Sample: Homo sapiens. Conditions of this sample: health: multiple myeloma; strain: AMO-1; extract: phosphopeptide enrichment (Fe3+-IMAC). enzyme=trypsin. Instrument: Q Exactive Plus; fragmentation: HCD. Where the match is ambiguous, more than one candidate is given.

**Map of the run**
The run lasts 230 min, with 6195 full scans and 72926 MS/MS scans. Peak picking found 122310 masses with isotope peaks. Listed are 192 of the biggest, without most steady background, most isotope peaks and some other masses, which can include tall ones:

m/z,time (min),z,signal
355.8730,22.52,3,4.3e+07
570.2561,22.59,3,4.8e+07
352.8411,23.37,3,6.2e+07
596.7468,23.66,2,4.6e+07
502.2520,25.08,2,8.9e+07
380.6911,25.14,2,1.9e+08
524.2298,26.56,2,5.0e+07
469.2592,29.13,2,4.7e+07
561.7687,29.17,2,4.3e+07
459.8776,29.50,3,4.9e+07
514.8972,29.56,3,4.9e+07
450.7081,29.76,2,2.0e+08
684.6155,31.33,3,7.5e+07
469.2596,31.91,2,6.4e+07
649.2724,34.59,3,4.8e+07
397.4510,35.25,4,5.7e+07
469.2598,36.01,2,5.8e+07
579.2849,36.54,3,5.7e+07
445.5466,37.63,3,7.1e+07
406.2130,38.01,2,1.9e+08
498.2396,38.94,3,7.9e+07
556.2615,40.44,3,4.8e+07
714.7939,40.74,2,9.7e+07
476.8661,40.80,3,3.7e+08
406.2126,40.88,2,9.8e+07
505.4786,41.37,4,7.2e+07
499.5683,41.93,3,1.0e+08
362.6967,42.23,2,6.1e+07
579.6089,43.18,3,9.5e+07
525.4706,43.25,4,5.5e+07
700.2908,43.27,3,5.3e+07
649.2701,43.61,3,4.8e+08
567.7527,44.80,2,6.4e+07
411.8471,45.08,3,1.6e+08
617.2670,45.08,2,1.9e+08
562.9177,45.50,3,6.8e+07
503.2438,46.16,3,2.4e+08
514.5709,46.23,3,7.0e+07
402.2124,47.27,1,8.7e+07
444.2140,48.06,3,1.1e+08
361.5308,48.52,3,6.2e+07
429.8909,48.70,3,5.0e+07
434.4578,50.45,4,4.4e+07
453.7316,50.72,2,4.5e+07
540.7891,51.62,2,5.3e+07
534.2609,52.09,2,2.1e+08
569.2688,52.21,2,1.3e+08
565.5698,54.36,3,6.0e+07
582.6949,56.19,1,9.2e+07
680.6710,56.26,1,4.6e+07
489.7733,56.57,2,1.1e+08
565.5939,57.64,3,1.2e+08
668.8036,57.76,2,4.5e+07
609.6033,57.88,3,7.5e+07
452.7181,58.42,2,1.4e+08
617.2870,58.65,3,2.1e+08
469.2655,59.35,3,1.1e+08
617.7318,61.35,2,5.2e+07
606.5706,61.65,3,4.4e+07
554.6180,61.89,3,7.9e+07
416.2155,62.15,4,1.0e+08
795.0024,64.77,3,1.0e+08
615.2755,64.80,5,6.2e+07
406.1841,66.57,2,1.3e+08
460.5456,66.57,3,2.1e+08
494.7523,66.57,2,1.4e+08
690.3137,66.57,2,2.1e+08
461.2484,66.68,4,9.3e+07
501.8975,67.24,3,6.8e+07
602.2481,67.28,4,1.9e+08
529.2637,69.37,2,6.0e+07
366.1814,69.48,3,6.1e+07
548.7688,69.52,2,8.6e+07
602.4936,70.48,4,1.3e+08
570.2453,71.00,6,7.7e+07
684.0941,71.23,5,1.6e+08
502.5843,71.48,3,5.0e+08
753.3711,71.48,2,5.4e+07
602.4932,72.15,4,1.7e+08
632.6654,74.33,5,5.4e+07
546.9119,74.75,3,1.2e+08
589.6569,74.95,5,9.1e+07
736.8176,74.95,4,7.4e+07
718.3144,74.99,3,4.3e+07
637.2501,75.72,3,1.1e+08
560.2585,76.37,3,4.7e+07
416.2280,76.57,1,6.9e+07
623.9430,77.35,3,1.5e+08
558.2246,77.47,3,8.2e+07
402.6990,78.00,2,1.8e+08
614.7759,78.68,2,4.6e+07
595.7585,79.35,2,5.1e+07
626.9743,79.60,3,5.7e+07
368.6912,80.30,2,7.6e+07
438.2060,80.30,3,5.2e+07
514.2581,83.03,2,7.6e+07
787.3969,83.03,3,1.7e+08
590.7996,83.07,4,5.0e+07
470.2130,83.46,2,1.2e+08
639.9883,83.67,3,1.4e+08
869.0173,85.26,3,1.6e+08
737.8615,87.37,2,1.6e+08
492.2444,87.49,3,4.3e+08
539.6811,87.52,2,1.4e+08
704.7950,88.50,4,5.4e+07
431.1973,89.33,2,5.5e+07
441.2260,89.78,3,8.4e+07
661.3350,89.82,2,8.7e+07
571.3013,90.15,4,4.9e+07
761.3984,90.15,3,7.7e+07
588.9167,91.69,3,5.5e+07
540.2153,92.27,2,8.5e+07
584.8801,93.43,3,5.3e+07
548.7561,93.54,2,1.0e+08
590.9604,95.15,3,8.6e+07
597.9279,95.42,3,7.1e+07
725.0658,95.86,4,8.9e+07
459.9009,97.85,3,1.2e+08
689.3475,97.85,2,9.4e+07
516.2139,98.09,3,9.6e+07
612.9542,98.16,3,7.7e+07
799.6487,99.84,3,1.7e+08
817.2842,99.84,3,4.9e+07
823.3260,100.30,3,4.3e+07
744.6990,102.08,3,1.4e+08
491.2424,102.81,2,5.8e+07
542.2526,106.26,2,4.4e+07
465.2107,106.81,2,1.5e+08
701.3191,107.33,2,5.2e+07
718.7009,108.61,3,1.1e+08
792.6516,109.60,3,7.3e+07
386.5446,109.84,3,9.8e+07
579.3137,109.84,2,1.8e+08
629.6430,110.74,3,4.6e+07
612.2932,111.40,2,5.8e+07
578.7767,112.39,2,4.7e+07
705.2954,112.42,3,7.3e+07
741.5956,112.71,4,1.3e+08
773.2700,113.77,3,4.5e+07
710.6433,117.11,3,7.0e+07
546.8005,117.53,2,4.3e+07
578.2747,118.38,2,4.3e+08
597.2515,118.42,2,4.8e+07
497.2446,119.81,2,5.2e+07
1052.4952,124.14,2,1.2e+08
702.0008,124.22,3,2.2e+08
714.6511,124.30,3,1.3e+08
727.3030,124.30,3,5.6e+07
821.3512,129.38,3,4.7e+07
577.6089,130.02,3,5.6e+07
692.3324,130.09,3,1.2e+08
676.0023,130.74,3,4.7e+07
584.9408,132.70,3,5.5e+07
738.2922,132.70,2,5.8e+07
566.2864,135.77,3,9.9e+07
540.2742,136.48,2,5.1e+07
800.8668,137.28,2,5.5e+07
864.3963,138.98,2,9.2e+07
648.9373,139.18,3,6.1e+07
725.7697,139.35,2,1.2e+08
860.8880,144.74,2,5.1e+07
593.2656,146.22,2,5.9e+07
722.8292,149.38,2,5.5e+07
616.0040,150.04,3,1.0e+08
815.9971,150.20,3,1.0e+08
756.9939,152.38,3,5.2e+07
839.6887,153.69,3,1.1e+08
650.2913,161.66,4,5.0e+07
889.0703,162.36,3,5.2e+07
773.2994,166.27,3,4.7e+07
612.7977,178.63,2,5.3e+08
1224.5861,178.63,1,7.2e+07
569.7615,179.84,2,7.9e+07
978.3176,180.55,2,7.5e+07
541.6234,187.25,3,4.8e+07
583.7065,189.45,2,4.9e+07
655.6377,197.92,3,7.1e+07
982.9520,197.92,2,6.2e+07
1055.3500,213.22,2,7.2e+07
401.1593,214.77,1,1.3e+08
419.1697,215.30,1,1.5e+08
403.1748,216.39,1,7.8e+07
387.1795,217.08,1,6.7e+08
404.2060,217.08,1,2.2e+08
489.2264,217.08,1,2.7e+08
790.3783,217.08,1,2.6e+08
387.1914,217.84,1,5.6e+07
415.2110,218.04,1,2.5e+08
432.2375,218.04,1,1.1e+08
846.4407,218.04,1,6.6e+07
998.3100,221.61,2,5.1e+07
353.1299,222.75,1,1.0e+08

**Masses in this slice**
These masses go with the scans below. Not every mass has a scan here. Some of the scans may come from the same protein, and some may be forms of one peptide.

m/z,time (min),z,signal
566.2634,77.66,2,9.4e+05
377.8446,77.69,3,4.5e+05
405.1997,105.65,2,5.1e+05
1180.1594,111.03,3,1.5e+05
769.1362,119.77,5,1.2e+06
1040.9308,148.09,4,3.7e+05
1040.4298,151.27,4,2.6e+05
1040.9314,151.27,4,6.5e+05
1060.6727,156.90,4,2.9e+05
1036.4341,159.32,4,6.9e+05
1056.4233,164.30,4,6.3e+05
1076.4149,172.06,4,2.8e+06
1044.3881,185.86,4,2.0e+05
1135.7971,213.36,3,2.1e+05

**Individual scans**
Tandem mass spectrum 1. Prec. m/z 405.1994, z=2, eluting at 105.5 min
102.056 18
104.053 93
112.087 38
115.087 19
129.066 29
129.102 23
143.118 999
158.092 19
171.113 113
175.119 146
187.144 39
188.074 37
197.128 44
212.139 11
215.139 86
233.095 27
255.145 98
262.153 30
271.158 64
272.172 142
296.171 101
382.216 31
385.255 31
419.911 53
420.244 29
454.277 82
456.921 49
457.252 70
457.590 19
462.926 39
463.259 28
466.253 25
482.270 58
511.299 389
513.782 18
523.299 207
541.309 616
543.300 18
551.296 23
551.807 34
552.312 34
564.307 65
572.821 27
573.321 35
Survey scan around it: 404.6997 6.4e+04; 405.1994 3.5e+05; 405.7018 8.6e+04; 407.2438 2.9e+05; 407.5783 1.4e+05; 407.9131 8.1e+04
Explained peaks: 175.119: y1+; 272.172: y2+; 385.255: y3+; 171.113: b2+; 158.092: y1-NH3+; 255.145: y2-NH3+; 454.277: y4-H3PO4+; 541.309: y5-H3PO4+; 271.158: y5-H3PO4++; 143.118: a2+; 112.087: imm(R-NH3)
Peptide call: GISS(ph)LPR
ID confidence: 80%
Also possible: GIS(ph)SLPR [15%]
Positional isomers that this scan does not fully resolve.
Protein: LIM domain only protein 7 (LMO7, Q8WWI1)

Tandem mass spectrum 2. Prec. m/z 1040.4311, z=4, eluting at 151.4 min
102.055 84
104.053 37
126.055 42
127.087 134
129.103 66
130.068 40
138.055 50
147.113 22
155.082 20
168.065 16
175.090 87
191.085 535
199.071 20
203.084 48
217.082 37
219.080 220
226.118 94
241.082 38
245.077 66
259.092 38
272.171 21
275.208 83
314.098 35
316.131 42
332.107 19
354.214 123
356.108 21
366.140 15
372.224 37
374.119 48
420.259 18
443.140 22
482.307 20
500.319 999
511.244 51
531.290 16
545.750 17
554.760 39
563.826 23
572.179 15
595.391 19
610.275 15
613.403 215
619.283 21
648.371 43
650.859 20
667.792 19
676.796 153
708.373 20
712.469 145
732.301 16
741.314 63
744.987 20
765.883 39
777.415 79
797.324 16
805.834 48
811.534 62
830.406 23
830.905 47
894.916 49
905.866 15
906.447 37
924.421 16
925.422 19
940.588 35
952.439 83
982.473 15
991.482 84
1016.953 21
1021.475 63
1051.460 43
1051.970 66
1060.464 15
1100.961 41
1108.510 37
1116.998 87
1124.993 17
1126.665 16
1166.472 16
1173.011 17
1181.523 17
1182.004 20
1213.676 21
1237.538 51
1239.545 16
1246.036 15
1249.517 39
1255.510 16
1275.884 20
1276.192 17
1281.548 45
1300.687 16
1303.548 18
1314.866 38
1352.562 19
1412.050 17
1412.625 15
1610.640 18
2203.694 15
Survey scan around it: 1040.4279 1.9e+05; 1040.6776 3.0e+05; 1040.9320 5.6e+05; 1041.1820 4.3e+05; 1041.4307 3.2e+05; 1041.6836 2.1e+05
Explained peaks: 147.113: y1+; 275.208: y2+; 500.319: y4+; 613.403: y5+; 712.469: y6+; 811.534: y7+; 940.588: y8+; 1126.665: y10+; 563.826: y10++; 1213.676: y11+; 1300.687: y12+; 650.859: y12++; 708.373: y13++; 765.883: y14++; 830.406: y15++; 894.916: y16++; 952.439: y17++; 1016.953: y18++; 1249.517: y32+++; 219.080: b2+; 316.131: b3+; 1239.545: b11+; 129.103: y1-H2O+; 482.307: y4-H2O+; 1051.460: y19-H3PO4++; 1116.998: y20-H3PO4++; 1181.523: y21-H3PO4++; 1246.036: y22-H3PO4++; 1303.548: y23-H3PO4++; 155.082: b2-CH4SO+; 905.866: b16-H2O++; 191.085: a2+; 199.071: internal SE-H2O; 217.082: internal SE; 226.118: internal PQ; 241.082: internal EE-H2O; 245.077: internal ED; 259.092: internal EE; 314.098: internal EDS-H2O; 332.107: internal EDS; 354.214: internal PQK; 356.108: internal EED-H2O; 374.119: internal EED; 420.259: internal PPPK; 648.371: internal PPPKEV; 102.055: imm(E); 104.053: imm(M); 1051.970: y19-H3PO4++ isotope
Peptide call: M(ox)APPPKEVEEDSEDEEMS(ph)EDEEDDSSGEEVVIPQKK
ID confidence: 98%
Protein: Nucleolin (NCL, P19338)

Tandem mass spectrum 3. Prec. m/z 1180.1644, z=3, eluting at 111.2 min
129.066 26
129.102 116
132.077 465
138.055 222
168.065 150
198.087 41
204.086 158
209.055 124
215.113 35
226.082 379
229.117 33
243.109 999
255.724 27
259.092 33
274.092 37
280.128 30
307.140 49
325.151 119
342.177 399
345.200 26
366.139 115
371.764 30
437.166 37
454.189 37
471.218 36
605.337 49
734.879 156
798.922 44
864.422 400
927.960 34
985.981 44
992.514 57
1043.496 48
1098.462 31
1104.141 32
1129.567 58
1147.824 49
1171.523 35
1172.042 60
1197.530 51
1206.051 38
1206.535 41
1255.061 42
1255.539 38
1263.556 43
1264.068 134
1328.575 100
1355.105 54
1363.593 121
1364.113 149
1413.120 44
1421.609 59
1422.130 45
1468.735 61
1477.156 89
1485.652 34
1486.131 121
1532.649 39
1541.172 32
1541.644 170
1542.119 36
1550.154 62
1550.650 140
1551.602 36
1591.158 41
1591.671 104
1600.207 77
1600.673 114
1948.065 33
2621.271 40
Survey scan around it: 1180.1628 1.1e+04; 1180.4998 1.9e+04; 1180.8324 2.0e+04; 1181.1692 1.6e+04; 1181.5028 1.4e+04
Explained peaks: 864.422: y8+; 992.514: y9+; 1129.567: y10+; 1468.735: y13+; 734.879: y13++; 798.922: y14++; 927.960: y16++; 1255.061: y22++; 243.109: b2+; 342.177: b3+; 471.218: b4+; 129.102: y1-H2O+; 1206.051: y22-H3PO4++; 1263.556: y23-H3PO4++; 1363.593: y25-H3PO4++; 1485.652: y27-H3PO4++; 1550.154: y28-H3PO4++; 226.082: b2-NH3+; 325.151: b3-NH3+; 454.189: b4-NH3+; 215.113: a2+; 229.117: internal VE; 259.092: internal EE; 605.337: internal PEIHK; 1550.650: y28-H3PO4++ isotope
Peptide call: NQVEEDAEDS(ph)GEADDEEKPEIHKPGQNSFSK
ID confidence: 90%
Protein: WD repeat and HMG-box DNA-binding protein 1 (WDHD1, O75717)

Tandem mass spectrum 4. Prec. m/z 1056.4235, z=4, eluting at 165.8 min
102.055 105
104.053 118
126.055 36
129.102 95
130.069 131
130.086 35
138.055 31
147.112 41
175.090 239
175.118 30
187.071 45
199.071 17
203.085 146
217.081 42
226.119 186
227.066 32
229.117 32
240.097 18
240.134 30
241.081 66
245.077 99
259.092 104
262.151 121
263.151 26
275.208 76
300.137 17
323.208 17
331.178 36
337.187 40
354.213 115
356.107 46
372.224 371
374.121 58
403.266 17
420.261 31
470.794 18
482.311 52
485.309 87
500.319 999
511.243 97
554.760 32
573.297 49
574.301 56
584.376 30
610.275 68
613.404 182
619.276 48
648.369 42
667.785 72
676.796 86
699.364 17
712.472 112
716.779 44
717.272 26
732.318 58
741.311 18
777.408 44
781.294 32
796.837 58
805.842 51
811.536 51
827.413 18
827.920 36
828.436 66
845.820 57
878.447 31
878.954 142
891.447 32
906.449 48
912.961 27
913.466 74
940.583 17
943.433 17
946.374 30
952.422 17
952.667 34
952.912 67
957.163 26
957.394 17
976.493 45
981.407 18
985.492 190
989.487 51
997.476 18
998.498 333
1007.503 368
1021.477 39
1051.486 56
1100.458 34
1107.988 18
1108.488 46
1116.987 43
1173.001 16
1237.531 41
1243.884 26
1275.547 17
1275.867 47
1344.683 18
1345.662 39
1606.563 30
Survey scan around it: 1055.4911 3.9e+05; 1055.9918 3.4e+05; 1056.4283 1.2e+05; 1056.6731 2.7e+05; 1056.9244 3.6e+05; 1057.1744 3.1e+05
Explained peaks: 147.112: y1+; 275.208: y2+; 403.266: y3+; 500.319: y4+; 613.404: y5+; 712.472: y6+; 811.536: y7+; 940.583: y8+; 470.794: y8++; 1100.458: y19++; 203.085: b2+; 300.137: b3+; 129.102: y1-H2O+; 130.086: y1-NH3+; 482.311: y4-H2O+; 699.364: y13-H3PO4++; 943.433: y17-H3PO4++; 1116.987: y20-H3PO4++; 175.090: a2+; 323.208: internal PPK; 354.213: internal PQK; 356.107: internal EED-H2O; 374.121: internal EED; 420.261: internal PPPK; 648.369: internal PPPKEV; 102.055: imm(E); 104.053: imm(M)
Peptide call: MAPPPKEVEEDS(ph)EDEEMSEDEEDDS(ph)SGEEVVIPQKK
ID confidence: 45%
Also possible: MAPPPKEVEEDS(ph)EDEEMSEDEEDDSS(ph)GEEVVIPQKK [35%]
Positional isomers that this scan does not fully resolve.
Protein: Nucleolin (NCL, P19338)

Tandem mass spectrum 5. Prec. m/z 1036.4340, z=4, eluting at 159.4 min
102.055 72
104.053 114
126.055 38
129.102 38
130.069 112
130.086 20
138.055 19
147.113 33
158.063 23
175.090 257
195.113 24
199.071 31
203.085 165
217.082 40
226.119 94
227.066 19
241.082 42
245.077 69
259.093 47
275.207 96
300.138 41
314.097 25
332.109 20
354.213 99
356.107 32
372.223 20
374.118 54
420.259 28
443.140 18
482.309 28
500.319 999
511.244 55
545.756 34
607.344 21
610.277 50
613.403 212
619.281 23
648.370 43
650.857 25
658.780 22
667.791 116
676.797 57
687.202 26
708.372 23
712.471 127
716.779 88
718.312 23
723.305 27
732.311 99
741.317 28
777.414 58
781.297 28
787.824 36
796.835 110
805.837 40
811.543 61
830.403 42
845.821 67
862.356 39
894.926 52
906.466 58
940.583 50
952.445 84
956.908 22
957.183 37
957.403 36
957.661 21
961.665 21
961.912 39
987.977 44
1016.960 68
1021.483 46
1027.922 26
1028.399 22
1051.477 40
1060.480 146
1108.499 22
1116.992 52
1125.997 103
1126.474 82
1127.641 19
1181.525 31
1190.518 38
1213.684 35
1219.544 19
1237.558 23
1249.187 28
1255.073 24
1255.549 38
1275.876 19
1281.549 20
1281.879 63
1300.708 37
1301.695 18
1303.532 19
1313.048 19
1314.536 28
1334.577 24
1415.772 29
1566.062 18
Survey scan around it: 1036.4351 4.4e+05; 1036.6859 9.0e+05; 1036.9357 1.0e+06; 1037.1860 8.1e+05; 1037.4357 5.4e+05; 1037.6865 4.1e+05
Relative to scan 2, the neutral mass is about 15.99 Da lighter. Recurring here: that scan's y11+, y12+, y12++, y13++, y15++, y16++, y17++ and y18++. Shifted by that mass: that scan's b2+ to 203.085, b3+ to 300.138.
Explained peaks: 147.113: y1+; 275.207: y2+; 500.319: y4+; 613.403: y5+; 712.471: y6+; 811.543: y7+; 940.583: y8+; 1213.684: y11+; 607.344: y11++; 1300.708: y12+; 650.857: y12++; 708.372: y13++; 830.403: y15++; 894.926: y16++; 952.445: y17++; 1016.960: y18++; 1060.480: y19++; 1125.997: y20++; 1190.518: y21++; 203.085: b2+; 300.138: b3+; 129.102: y1-H2O+; 130.086: y1-NH3+; 482.309: y4-H2O+; 1051.477: y19-H2O++; 1116.992: y20-H2O++; 1181.525: y21-H2O++; 175.090: a2+; 195.113: internal PP; 199.071: internal SE-H2O; 217.082: internal SE; 226.119: internal PQ; 227.066: internal ED-H2O; 241.082: internal EE-H2O; 245.077: internal ED; 259.093: internal EE; 314.097: internal SED-H2O; 332.109: internal SED; 354.213: internal PQK; 356.107: internal EED-H2O; 374.118: internal EED; 420.259: internal PPPK; 648.370: internal PPPKEV; 102.055: imm(E); 104.053: imm(M)
Peptide call: MAPPPKEVEEDS(ph)EDEEMSEDEEDDSSGEEVVIPQKK
ID confidence: 80%
Also possible: MAPPPKEVEEDSEDEEMS(ph)EDEEDDSSGEEVVIPQKK [20%]
Positional isomers that this scan does not fully resolve.
Protein: Nucleolin (NCL, P19338)

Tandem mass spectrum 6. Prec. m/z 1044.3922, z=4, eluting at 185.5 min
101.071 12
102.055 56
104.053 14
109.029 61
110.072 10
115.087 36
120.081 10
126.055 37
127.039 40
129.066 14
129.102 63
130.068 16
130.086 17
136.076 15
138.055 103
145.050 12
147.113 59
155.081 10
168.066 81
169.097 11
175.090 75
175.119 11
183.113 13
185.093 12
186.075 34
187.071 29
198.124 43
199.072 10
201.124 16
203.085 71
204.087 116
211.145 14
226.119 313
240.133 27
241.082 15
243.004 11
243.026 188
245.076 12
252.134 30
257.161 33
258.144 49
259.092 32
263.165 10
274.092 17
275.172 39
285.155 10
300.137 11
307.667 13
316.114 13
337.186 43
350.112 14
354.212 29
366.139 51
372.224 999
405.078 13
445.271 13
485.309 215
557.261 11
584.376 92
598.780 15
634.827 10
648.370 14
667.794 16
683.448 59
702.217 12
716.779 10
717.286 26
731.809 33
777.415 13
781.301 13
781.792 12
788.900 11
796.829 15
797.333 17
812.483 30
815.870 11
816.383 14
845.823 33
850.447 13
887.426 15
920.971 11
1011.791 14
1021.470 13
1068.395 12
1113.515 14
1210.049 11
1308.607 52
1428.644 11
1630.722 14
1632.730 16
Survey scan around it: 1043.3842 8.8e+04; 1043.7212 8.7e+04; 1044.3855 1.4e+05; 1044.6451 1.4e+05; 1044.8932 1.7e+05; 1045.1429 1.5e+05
Explained peaks: 147.113: y1+; 275.172: y2+; 372.224: y3+; 485.309: y4+; 584.376: y5+; 683.448: y6+; 812.483: y7+; 203.085: b2+; 300.137: b3+; 850.447: b8+; 129.102: y1-H2O+; 130.086: y1-NH3+; 257.161: y2-H2O+; 258.144: y2-NH3+; 354.212: y3-H2O+; 797.333: y14-H3PO4++; 175.090: a2+; 169.097: internal AP; 187.071: internal GE; 198.124: internal PQ-CO; 211.145: internal IP; 226.119: internal PQ; 241.082: internal EE-H2O; 245.076: internal ED; 259.092: internal EE; 316.114: internal GEE; 648.370: internal PPPKEV; 101.071: imm(Q); 102.055: imm(E); 104.053: imm(M)
Peptide call: MAPPPKEVEEDS(ph)EDEEMSEDEEDDS(ph)S(ph)GEEVVIPQK
ID confidence: 30%
Also possible: MAPPPKEVEEDSEDEEMS(ph)EDEEDDS(ph)S(ph)GEEVVIPQK [25%]; MAPPPKEVEEDS(ph)EDEEMS(ph)EDEEDDSS(ph)GEEVVIPQK [15%]; MAPPPKEVEEDS(ph)EDEEMS(ph)EDEEDDS(ph)SGEEVVIPQK [10%]
Positional isomers that this scan does not fully resolve.
Protein: Nucleolin (NCL, P19338), if the peptide is right

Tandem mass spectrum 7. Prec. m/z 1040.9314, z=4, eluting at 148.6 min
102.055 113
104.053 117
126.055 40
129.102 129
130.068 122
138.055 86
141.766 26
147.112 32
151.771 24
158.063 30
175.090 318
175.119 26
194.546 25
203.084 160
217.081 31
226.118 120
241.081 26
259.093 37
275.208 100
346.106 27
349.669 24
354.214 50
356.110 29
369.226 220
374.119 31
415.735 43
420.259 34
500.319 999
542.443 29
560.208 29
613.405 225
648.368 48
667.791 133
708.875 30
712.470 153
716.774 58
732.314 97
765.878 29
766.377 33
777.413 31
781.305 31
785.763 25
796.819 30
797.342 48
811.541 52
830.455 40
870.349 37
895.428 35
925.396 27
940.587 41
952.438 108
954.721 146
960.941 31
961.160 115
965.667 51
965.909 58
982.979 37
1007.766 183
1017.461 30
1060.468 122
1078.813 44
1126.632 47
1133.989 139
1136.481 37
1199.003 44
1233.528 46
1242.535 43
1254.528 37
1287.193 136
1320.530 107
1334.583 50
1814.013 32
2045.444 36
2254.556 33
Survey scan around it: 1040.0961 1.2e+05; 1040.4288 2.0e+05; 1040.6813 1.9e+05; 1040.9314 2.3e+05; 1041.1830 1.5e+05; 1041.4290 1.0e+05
Explained peaks: 147.112: y1+; 275.208: y2+; 500.319: y4+; 613.405: y5+; 712.470: y6+; 811.541: y7+; 940.587: y8+; 1126.632: y10+; 765.878: y14++; 952.438: y17++; 1060.468: y19++; 1133.989: y20++; 1320.530: y23++; 1287.193: y33+++; 203.084: b2+; 129.102: y1-H2O+; 1254.528: y22-NH3++; 175.090: a2+; 217.081: internal SE; 226.118: internal PQ; 241.081: internal EE-H2O; 259.093: internal EE; 354.214: internal PQK; 356.110: internal EED-H2O; 374.119: internal EED; 420.259: internal PPPK; 648.368: internal PPPKEV; 102.055: imm(E); 104.053: imm(M); 766.377: y14++ isotope
Peptide call: MAPPPKEVEEDS(ph)EDEEM(ox)SEDEEDDSSGEEVVIPQKK picked at isotope +2
ID confidence: 85%
Protein: Nucleolin (NCL, P19338)

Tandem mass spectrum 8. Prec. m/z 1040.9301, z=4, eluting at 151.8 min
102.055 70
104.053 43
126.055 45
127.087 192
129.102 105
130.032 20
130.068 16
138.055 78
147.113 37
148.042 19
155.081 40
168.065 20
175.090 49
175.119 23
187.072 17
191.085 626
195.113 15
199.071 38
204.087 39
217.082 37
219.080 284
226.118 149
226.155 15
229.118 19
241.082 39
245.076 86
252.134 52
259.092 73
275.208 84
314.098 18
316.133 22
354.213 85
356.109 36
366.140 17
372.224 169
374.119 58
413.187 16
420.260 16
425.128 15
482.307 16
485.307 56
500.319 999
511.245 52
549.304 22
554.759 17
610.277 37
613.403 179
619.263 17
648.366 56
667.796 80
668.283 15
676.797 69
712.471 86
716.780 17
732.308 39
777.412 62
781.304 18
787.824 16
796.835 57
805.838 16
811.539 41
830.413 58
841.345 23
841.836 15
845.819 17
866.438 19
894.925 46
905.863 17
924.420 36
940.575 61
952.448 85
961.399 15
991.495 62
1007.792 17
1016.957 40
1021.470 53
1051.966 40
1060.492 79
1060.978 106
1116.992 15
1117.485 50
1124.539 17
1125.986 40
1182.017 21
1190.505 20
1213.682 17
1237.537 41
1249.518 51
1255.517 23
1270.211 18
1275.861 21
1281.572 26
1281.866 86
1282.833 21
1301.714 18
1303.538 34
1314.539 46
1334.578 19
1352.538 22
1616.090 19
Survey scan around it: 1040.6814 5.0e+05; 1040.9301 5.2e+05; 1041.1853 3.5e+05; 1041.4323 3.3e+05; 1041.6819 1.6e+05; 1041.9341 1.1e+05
Explained peaks: 147.113: y1+; 275.208: y2+; 500.319: y4+; 613.403: y5+; 712.471: y6+; 811.539: y7+; 940.575: y8+; 1213.682: y11+; 830.413: y15++; 894.925: y16++; 952.448: y17++; 1016.957: y18++; 1060.492: y19++; 1125.986: y20++; 1190.505: y21++; 1249.518: y32+++; 1281.866: y33+++; 219.080: b2+; 316.133: b3+; 413.187: b4+; 866.438: b8+; 1124.539: b10+; 129.102: y1-H2O+; 482.307: y4-H2O+; 1051.966: y19-NH3++; 1116.992: y20-H2O++; 1117.485: y20-NH3++; 1182.017: y21-NH3++; 1303.538: y23-H2O++; 155.081: b2-CH4SO+; 252.134: b3-CH4SO+; 841.345: b15-H3PO4++; 905.863: b16-H3PO4++; 191.085: a2+; 187.072: internal GE; 195.113: internal PP; 199.071: internal SE-H2O; 217.082: internal SE; 226.118: internal PQ; 226.155: internal PK; 229.118: internal EV; 241.082: internal EE-H2O; 245.076: internal ED; 259.092: internal EE; 354.213: internal PQK; 356.109: internal EED-H2O; 374.119: internal EED; 420.260: internal PPPK; 549.304: internal PPPKE; 102.055: imm(E); 104.053: imm(M)
Peptide call: M(ox)APPPKEVEEDS(ph)EDEEMSEDEEDDSSGEEVVIPQKK picked at isotope +2
ID confidence: 80%
Also possible: M(ox)APPPKEVEEDSEDEEMS(ph)EDEEDDSSGEEVVIPQKK picked at isotope +2 [20%]
Positional isomers that this scan does not fully resolve.
Protein: Nucleolin (NCL, P19338)

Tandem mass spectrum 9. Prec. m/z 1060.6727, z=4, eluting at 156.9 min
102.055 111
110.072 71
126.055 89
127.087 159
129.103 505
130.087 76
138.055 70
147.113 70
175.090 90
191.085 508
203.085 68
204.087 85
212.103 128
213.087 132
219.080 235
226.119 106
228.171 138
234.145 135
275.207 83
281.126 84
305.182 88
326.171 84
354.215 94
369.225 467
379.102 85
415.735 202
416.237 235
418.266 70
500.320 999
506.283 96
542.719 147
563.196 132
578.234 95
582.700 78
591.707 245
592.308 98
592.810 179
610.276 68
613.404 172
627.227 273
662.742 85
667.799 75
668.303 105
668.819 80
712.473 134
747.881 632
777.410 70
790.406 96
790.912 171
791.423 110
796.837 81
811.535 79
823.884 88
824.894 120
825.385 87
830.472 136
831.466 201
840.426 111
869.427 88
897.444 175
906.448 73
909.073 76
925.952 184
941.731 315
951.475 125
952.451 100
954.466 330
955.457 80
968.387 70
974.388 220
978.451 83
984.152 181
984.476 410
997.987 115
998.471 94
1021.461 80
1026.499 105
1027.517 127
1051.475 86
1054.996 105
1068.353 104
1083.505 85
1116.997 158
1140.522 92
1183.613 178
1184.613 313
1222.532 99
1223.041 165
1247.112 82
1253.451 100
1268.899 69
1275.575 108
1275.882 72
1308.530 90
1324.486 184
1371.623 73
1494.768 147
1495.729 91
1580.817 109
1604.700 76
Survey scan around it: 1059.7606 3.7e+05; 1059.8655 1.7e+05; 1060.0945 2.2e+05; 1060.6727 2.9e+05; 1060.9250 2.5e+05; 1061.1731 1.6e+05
Explained peaks: 147.113: y1+; 275.207: y2+; 500.320: y4+; 613.404: y5+; 712.473: y6+; 811.535: y7+; 952.451: y17++; 1308.530: y33+++; 219.080: b2+; 129.103: y1-H2O+; 130.087: y1-NH3+; 1051.475: y19-H3PO4++; 1116.997: y20-H3PO4++; 978.451: b9-NH3+; 1222.532: b11-NH3+; 191.085: a2+; 102.055: imm(E)
Peptide call: M(ox)APPPKEVEEDS(ph)EDEEMS(ph)EDEEDDSSGEEVVIPQKK picked at isotope +1
ID confidence: 45%
Also possible: MAPPPKEVEEDS(ph)EDEEM(ox)S(ph)EDEEDDSSGEEVVIPQKK picked at isotope +1 [25%]; M(ox)APPPKEVEEDS(ph)EDEEMSEDEEDDS(ph)SGEEVVIPQKK picked at isotope +1 [10%]; M(ox)APPPKEVEEDS(ph)EDEEMSEDEEDDSS(ph)GEEVVIPQKK picked at isotope +1 [10%]
Positional isomers that this scan does not fully resolve.
Protein: Nucleolin (NCL, P19338)

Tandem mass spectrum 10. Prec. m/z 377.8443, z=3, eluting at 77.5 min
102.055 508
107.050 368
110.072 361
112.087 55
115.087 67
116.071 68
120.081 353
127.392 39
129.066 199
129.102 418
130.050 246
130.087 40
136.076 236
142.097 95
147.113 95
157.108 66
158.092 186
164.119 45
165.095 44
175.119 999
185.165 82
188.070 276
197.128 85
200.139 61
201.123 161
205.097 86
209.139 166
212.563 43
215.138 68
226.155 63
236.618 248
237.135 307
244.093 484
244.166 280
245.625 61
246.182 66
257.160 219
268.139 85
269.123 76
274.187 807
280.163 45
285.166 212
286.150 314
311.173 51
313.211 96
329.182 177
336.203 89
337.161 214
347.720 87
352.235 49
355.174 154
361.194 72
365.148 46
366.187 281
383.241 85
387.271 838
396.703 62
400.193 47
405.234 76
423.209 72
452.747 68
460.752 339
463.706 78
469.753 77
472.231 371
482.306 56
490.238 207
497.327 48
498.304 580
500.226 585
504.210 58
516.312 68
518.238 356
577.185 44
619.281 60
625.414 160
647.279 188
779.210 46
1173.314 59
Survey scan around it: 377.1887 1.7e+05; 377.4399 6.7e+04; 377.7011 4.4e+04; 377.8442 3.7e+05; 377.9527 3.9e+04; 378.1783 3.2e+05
Explained peaks: 175.119: y1+; 274.187: y2+; 387.271: y3+; 516.312: y4+; 286.150: b2+; 157.108: y1-H2O+; 158.092: y1-NH3+; 257.160: y2-NH3+; 498.304: y4-H2O+; 268.139: b2-H2O+; 269.123: b2-NH3+; 355.174: b3-H3PO4+; 518.238: b4-H3PO4+; 647.279: b5-H3PO4+; 102.055: a1+; 112.087: imm(R-NH3); 136.076: imm(Y)
Peptide call: ERS(ph)YELVR
ID confidence: 99%
Protein: Lysine-specific demethylase 5B (KDM5B, Q9UGL1)

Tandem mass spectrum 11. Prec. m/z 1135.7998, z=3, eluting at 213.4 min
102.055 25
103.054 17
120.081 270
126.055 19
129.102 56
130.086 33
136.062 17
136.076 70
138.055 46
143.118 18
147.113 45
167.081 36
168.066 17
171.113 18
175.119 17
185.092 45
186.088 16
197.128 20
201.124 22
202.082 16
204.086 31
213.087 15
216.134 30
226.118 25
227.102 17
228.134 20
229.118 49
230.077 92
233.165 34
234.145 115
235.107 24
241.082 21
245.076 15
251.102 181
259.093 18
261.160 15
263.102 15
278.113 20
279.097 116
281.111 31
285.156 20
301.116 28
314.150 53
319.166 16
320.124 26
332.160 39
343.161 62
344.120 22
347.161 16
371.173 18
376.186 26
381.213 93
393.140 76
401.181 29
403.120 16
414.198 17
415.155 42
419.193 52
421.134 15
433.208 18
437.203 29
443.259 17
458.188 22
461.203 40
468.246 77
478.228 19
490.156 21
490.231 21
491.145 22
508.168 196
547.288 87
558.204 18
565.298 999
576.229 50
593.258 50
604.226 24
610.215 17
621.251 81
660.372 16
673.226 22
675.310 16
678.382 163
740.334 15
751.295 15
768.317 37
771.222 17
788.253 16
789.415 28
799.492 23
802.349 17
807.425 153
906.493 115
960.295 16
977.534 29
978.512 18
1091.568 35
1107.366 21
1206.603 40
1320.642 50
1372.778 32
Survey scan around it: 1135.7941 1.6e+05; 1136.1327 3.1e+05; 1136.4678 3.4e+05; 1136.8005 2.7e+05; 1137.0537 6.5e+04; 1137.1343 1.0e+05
Explained peaks: 147.113: y1+; 234.145: y2+; 381.213: y3+; 468.246: y4+; 565.298: y5+; 678.382: y6+; 807.425: y7+; 906.493: y8+; 977.534: y9+; 1091.568: y10+; 1206.603: y11+; 1320.642: y12+; 279.097: b2+; 393.140: b3+; 508.168: b4+; 621.251: b5+; 768.317: b6+; 129.102: y1-H2O+; 130.086: y1-NH3+; 216.134: y2-H2O+; 547.288: y5-H2O+; 660.372: y6-H2O+; 789.415: y7-H2O+; 490.156: b4-H2O+; 491.145: b4-NH3+; 604.226: b5-NH3+; 751.295: b6-NH3+; 251.102: a2+; 593.258: a5+; 143.118: internal AV-CO; 167.081: internal PS-H2O; 171.113: internal AV; 185.092: internal PS; 186.088: internal NA; 201.124: internal DL-CO; 202.082: internal ND-CO; 228.134: internal LN; 229.118: internal DL; 230.077: internal ND; 233.165: internal LF-CO; 235.107: internal SF; 261.160: internal LF; 263.102: internal FD; 278.113: internal YN; 285.156: internal NAV; 301.116: internal DNA; 314.150: internal PSF-H2O; 320.124: internal FDG; 332.160: internal PSF; 343.161: internal NDL; 344.120: internal NDN; 376.186: internal DLF; 414.198: internal NAVE; 415.155: internal NDNA; 419.193: internal PSFS; 433.208: internal LFDG; 490.231: internal NDLF; 102.055: imm(E); 120.081: imm(F); 136.076: imm(Y)
Peptide call: DYNDLFDGDDMS(ph)NAGDFLNDNAVEIPSFSK
ID confidence: 99%
Protein: WD repeat and HMG-box DNA-binding protein 1 (WDHD1, O75717)

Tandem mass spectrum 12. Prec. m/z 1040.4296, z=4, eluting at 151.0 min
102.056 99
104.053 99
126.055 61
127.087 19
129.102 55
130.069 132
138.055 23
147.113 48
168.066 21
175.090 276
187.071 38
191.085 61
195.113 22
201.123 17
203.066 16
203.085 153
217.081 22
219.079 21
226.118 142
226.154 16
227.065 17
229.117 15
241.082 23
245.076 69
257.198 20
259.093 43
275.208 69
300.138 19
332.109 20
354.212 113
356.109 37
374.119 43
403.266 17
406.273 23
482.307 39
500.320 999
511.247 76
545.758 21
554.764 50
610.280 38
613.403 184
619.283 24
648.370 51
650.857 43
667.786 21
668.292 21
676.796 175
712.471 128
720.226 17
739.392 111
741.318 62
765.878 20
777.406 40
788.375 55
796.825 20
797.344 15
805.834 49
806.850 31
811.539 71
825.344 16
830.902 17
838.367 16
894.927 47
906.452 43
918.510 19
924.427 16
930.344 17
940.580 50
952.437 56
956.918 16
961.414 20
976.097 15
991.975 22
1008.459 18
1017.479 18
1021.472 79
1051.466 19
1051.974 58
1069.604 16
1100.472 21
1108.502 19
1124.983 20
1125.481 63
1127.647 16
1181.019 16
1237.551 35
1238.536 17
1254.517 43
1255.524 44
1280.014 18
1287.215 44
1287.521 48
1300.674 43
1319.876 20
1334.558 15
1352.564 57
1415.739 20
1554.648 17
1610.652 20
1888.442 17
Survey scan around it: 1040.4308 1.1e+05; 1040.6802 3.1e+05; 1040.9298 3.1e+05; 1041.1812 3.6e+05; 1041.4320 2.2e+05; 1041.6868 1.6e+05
The same precursor as scan 2 and at about the same time. A modification may sit on another residue here, which would move the fragments between the two sites. Shared peaks include scan 2's y5+, y6+, y7+, y8+, y12++, y14++, y16++ and y17++.
Explained peaks: 147.113: y1+; 275.208: y2+; 403.266: y3+; 500.320: y4+; 613.403: y5+; 712.471: y6+; 811.539: y7+; 406.273: y7++; 940.580: y8+; 650.857: y12++; 1415.739: y13+; 765.878: y14++; 894.927: y16++; 952.437: y17++; 1100.472: y19++; 203.085: b2+; 300.138: b3+; 554.764: b10++; 1554.648: b14+; 129.102: y1-H2O+; 257.198: y2-H2O+; 482.307: y4-H2O+; 1008.459: y18-NH3++; 1051.466: y19-H3PO4++; 1124.983: y20-H3PO4++; 545.758: b10-H2O++; 175.090: a2+; 187.071: internal GE; 195.113: internal PP; 201.123: internal EV-CO; 203.066: internal DS; 217.081: internal SE; 226.118: internal PQ; 226.154: internal PK; 227.065: internal ED-H2O; 229.117: internal EV; 241.082: internal EE-H2O; 245.076: internal ED; 259.093: internal EE; 332.109: internal EDS; 354.212: internal PQK; 356.109: internal EED-H2O; 374.119: internal EED; 648.370: internal PPPKEV; 102.056: imm(E); 104.053: imm(M)
Peptide call: MAPPPKEVEEDSEDEEM(ox)S(ph)EDEEDDSSGEEVVIPQKK
ID confidence: 95%
Protein: Nucleolin (NCL, P19338)

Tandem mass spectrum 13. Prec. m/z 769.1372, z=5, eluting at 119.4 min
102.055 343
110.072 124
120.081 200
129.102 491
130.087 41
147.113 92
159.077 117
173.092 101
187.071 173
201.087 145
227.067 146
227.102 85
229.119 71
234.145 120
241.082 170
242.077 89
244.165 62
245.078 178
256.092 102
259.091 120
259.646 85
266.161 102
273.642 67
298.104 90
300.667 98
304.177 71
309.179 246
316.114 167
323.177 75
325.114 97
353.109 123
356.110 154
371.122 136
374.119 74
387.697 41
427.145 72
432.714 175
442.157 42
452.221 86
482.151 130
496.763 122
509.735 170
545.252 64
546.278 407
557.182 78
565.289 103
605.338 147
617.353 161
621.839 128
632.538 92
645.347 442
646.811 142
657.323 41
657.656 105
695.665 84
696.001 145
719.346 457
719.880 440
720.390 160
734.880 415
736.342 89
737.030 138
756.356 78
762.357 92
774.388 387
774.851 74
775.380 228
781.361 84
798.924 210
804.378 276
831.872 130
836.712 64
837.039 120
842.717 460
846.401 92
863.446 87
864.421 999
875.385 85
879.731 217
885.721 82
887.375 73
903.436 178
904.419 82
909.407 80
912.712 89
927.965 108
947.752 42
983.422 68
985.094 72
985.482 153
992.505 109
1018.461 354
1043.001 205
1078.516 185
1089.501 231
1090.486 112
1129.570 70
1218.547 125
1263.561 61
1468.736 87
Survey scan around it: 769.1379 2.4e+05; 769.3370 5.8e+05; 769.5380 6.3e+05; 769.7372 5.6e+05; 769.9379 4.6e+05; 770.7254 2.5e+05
Relative to scan 3, this peptide measures about 303.18 Da heavier. Shared peaks include scan 3's y8+, y9+, y10+, y13+, y13++, y14++ and y16++. Moved by the same mass: scan 3's b2+ to 546.278 (b4+ here), b3+ to 645.347 (b5+ here), b4+ to 774.388 (b6+ here).
Explained peaks: 147.113: y1+; 234.145: y2+; 864.421: y8+; 432.714: y8++; 992.505: y9+; 496.763: y9++; 1129.570: y10+; 565.289: y10++; 621.839: y11++; 1468.736: y13+; 734.880: y13++; 798.924: y14++; 863.446: y15++; 927.965: y16++; 985.482: y17++; 657.323: y17+++; 1043.001: y18++; 695.665: y18+++; 1078.516: y19++; 719.346: y19+++; 762.357: y20+++; 781.361: y21+++; 837.039: y22+++; 875.385: y23+++; 304.177: b2+; 546.278: b4+; 273.642: b4++; 645.347: b5+; 323.177: b5++; 774.388: b6+; 387.697: b6++; 903.436: b7+; 452.221: b7++; 1018.461: b8+; 509.735: b8++; 1089.501: b9+; 545.252: b9++; 1218.547: b10+; 129.102: y1-H2O+; 130.087: y1-NH3+; 846.401: y8-H2O+; 1263.561: y23-H3PO4++; 617.353: a5+; 159.077: internal DA-CO; 173.092: internal AE-CO; 187.071: internal DA; 201.087: internal AE; 227.067: internal ED-H2O; 227.102: internal PE; 229.119: internal VE; 241.082: internal EE-H2O; 245.078: internal ED; 259.091: internal EE; 266.161: internal HK; 298.104: internal EDA-H2O; 316.114: internal EDA; 356.110: internal EED-H2O; 374.119: internal EED; 605.338: internal PEIHK; 102.055: imm(E); 110.072: imm(H); 120.081: imm(F); 696.001: y18+++ isotope
Peptide call: FRNQVEEDAEDS(ph)GEADDEEKPEIHKPGQNSFSK
ID confidence: 99%
Protein: WD repeat and HMG-box DNA-binding protein 1 (WDHD1, O75717)

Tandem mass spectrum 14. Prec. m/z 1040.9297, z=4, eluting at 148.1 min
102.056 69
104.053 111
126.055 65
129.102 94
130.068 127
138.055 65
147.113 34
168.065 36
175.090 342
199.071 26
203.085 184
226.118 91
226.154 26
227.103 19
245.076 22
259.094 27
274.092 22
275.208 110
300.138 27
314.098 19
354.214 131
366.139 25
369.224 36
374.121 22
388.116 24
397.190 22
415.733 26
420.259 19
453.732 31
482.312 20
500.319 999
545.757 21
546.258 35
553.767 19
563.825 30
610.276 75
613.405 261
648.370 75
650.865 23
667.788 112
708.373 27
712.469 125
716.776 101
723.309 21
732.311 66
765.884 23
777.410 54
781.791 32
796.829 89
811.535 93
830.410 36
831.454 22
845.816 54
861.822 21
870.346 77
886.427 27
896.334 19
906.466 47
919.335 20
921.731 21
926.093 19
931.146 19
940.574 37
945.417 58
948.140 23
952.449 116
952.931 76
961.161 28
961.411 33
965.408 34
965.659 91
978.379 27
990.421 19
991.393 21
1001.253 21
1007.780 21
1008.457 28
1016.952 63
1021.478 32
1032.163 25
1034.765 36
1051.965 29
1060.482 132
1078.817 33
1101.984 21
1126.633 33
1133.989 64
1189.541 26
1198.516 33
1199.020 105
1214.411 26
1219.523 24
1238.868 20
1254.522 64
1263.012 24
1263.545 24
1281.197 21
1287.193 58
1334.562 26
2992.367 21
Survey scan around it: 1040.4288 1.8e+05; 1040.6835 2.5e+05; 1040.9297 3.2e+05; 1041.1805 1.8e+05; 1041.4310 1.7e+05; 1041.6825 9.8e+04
Explained peaks: 147.113: y1+; 275.208: y2+; 500.319: y4+; 613.405: y5+; 712.469: y6+; 811.535: y7+; 940.574: y8+; 1126.633: y10+; 563.825: y10++; 650.865: y12++; 708.373: y13++; 765.884: y14++; 830.410: y15++; 952.449: y17++; 1016.952: y18++; 1060.482: y19++; 1133.989: y20++; 1198.516: y21++; 1287.193: y33+++; 203.085: b2+; 300.138: b3+; 397.190: b4+; 129.102: y1-H2O+; 482.312: y4-H2O+; 886.427: y16-NH3++; 1008.457: y18-NH3++; 1051.965: y19-NH3++; 1254.522: y22-NH3++; 545.757: b10-H2O++; 546.258: b10-NH3++; 175.090: a2+; 226.118: internal PQ; 226.154: internal PK; 245.076: internal ED; 259.094: internal EE; 354.214: internal PQK; 374.121: internal EED; 420.259: internal PPPK; 648.370: internal PPPKEV; 102.056: imm(E); 104.053: imm(M); 1199.020: y21++ isotope
Peptide call: MAPPPKEVEEDS(ph)EDEEM(ox)SEDEEDDSSGEEVVIPQKK picked at isotope +2
ID confidence: 99%
Protein: Nucleolin (NCL, P19338)

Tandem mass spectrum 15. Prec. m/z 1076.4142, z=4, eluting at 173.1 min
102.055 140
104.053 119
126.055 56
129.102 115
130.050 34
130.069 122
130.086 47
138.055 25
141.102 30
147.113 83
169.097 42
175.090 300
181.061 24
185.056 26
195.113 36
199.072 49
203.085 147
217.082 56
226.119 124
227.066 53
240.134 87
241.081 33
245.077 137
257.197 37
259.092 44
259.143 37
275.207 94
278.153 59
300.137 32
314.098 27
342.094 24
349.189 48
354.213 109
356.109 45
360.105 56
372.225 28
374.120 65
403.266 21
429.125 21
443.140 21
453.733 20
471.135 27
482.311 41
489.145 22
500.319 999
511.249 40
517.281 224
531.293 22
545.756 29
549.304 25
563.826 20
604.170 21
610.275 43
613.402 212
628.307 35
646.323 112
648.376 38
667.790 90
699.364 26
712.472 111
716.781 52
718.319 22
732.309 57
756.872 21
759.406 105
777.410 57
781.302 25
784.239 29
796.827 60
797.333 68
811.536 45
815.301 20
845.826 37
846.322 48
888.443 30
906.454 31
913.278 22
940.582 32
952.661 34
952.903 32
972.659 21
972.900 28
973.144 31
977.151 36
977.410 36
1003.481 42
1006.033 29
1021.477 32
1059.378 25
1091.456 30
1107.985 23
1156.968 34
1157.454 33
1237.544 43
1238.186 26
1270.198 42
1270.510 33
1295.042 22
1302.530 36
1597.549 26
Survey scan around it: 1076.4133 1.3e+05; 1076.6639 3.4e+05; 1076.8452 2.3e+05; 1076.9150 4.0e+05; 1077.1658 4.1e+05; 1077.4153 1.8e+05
Explained peaks: 147.113: y1+; 275.207: y2+; 403.266: y3+; 500.319: y4+; 613.402: y5+; 712.472: y6+; 811.536: y7+; 940.582: y8+; 563.826: y10++; 203.085: b2+; 300.137: b3+; 129.102: y1-H2O+; 130.086: y1-NH3+; 257.197: y2-H2O+; 482.311: y4-H2O+; 699.364: y13-H3PO4++; 1091.456: y19-H3PO4++; 1156.968: y20-H3PO4++; 175.090: a2+; 342.094: internal EDD-H2O; 354.213: internal PQK; 356.109: internal EED-H2O; 360.105: internal EDD; 374.120: internal EED; 489.145: internal DEED; 549.304: internal PPPKE; 102.055: imm(E); 104.053: imm(M)
Peptide call: MAPPPKEVEEDS(ph)EDEEMS(ph)EDEEDDS(ph)SGEEVVIPQKK
ID confidence: 40%
Also possible: MAPPPKEVEEDS(ph)EDEEMS(ph)EDEEDDSS(ph)GEEVVIPQKK [30%]
Positional isomers that this scan does not fully resolve.
Protein: Nucleolin (NCL, P19338), if the peptide is right

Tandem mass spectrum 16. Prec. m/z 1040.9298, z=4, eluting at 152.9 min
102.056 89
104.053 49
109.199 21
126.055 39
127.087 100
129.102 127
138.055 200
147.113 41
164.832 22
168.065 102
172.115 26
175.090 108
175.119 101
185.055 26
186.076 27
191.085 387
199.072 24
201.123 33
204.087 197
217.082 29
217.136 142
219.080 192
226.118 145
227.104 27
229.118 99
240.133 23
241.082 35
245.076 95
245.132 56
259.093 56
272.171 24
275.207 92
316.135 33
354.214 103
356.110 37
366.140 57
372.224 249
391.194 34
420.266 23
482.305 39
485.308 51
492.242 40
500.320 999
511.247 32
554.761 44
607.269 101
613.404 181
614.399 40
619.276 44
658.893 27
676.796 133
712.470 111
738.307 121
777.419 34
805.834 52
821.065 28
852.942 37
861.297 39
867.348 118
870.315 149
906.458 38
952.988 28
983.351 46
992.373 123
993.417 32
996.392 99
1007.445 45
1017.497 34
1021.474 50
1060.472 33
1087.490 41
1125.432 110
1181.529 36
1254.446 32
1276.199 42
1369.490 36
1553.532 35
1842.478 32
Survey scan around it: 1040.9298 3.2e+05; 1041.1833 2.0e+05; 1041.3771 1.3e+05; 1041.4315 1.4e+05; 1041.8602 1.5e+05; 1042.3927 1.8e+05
Explained peaks: 147.113: y1+; 275.207: y2+; 500.320: y4+; 613.404: y5+; 712.470: y6+; 1060.472: y19++; 219.080: b2+; 316.135: b3+; 129.102: y1-H2O+; 482.305: y4-H2O+; 1181.529: y21-H2O++; 191.085: a2+; 354.214: internal PQK; 102.056: imm(E); 104.053: imm(M)
Peptide call: M(ox)APPPKEVEEDS(ph)EDEEMSEDEEDDSSGEEVVIPQKK picked at isotope +2
ID confidence: 25%
Also possible: M(ox)APPPKEVEEDSEDEEMSEDEEDDSS(ph)GEEVVIPQKK picked at isotope +2 [10%]; M(ox)APPPKEVEEDSEDEEMS(ph)EDEEDDSSGEEVVIPQKK picked at isotope +2 [10%]; M(ox)APPPKEVEEDSEDEEMSEDEEDDS(ph)SGEEVVIPQKK picked at isotope +2 [10%]
Positional isomers that this scan does not fully resolve.
Protein: Nucleolin (NCL, P19338), if the peptide is right

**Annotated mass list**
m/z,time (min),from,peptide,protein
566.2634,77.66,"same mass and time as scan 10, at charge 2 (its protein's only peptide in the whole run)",ERS(ph)YELVR,KDM5B (rests on one peptide)
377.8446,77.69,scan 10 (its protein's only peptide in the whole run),ERS(ph)YELVR,KDM5B (rests on one peptide)
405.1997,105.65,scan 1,GISS(ph)LPR (site uncertain),LMO7
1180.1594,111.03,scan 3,NQVEEDAEDS(ph)GEADDEEKPEIHKPGQNSFSK,WDHD1
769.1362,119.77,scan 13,FRNQVEEDAEDS(ph)GEADDEEKPEIHKPGQNSFSK,WDHD1
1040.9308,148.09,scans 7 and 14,MAPPPKEVEEDS(ph)EDEEM(ox)SEDEEDDSSGEEVVIPQKK picked at isotope +2,NCL
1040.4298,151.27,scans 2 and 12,M(ox)APPPKEVEEDSEDEEMS(ph)EDEEDDSSGEEVVIPQKK,NCL
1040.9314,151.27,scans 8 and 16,M(ox)APPPKEVEEDS(ph)EDEEMSEDEEDDSSGEEVVIPQKK picked at isotope +2 (site uncertain),NCL
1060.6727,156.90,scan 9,M(ox)APPPKEVEEDS(ph)EDEEMS(ph)EDEEDDSSGEEVVIPQKK picked at isotope +1 (site uncertain),NCL
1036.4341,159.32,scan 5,MAPPPKEVEEDS(ph)EDEEMSEDEEDDSSGEEVVIPQKK (site uncertain),NCL
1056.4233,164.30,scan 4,MAPPPKEVEEDS(ph)EDEEMSEDEEDDS(ph)SGEEVVIPQKK (site uncertain),NCL
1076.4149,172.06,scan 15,MAPPPKEVEEDS(ph)EDEEMS(ph)EDEEDDS(ph)SGEEVVIPQKK (only a guess),"NCL, if the peptide is right"
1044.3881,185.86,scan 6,MAPPPKEVEEDS(ph)EDEEMSEDEEDDS(ph)S(ph)GEEVVIPQK (only a guess),"NCL, if the peptide is right"
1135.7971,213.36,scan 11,DYNDLFDGDDMS(ph)NAGDFLNDNAVEIPSFSK,WDHD1

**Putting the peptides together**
- Scans 3, 11 and 13: 3 peptides of WD repeat and HMG-box DNA-binding protein 1 (WDHD1, O75717). These scans cover residues 322-351 and 857-889 of its 1129 residues.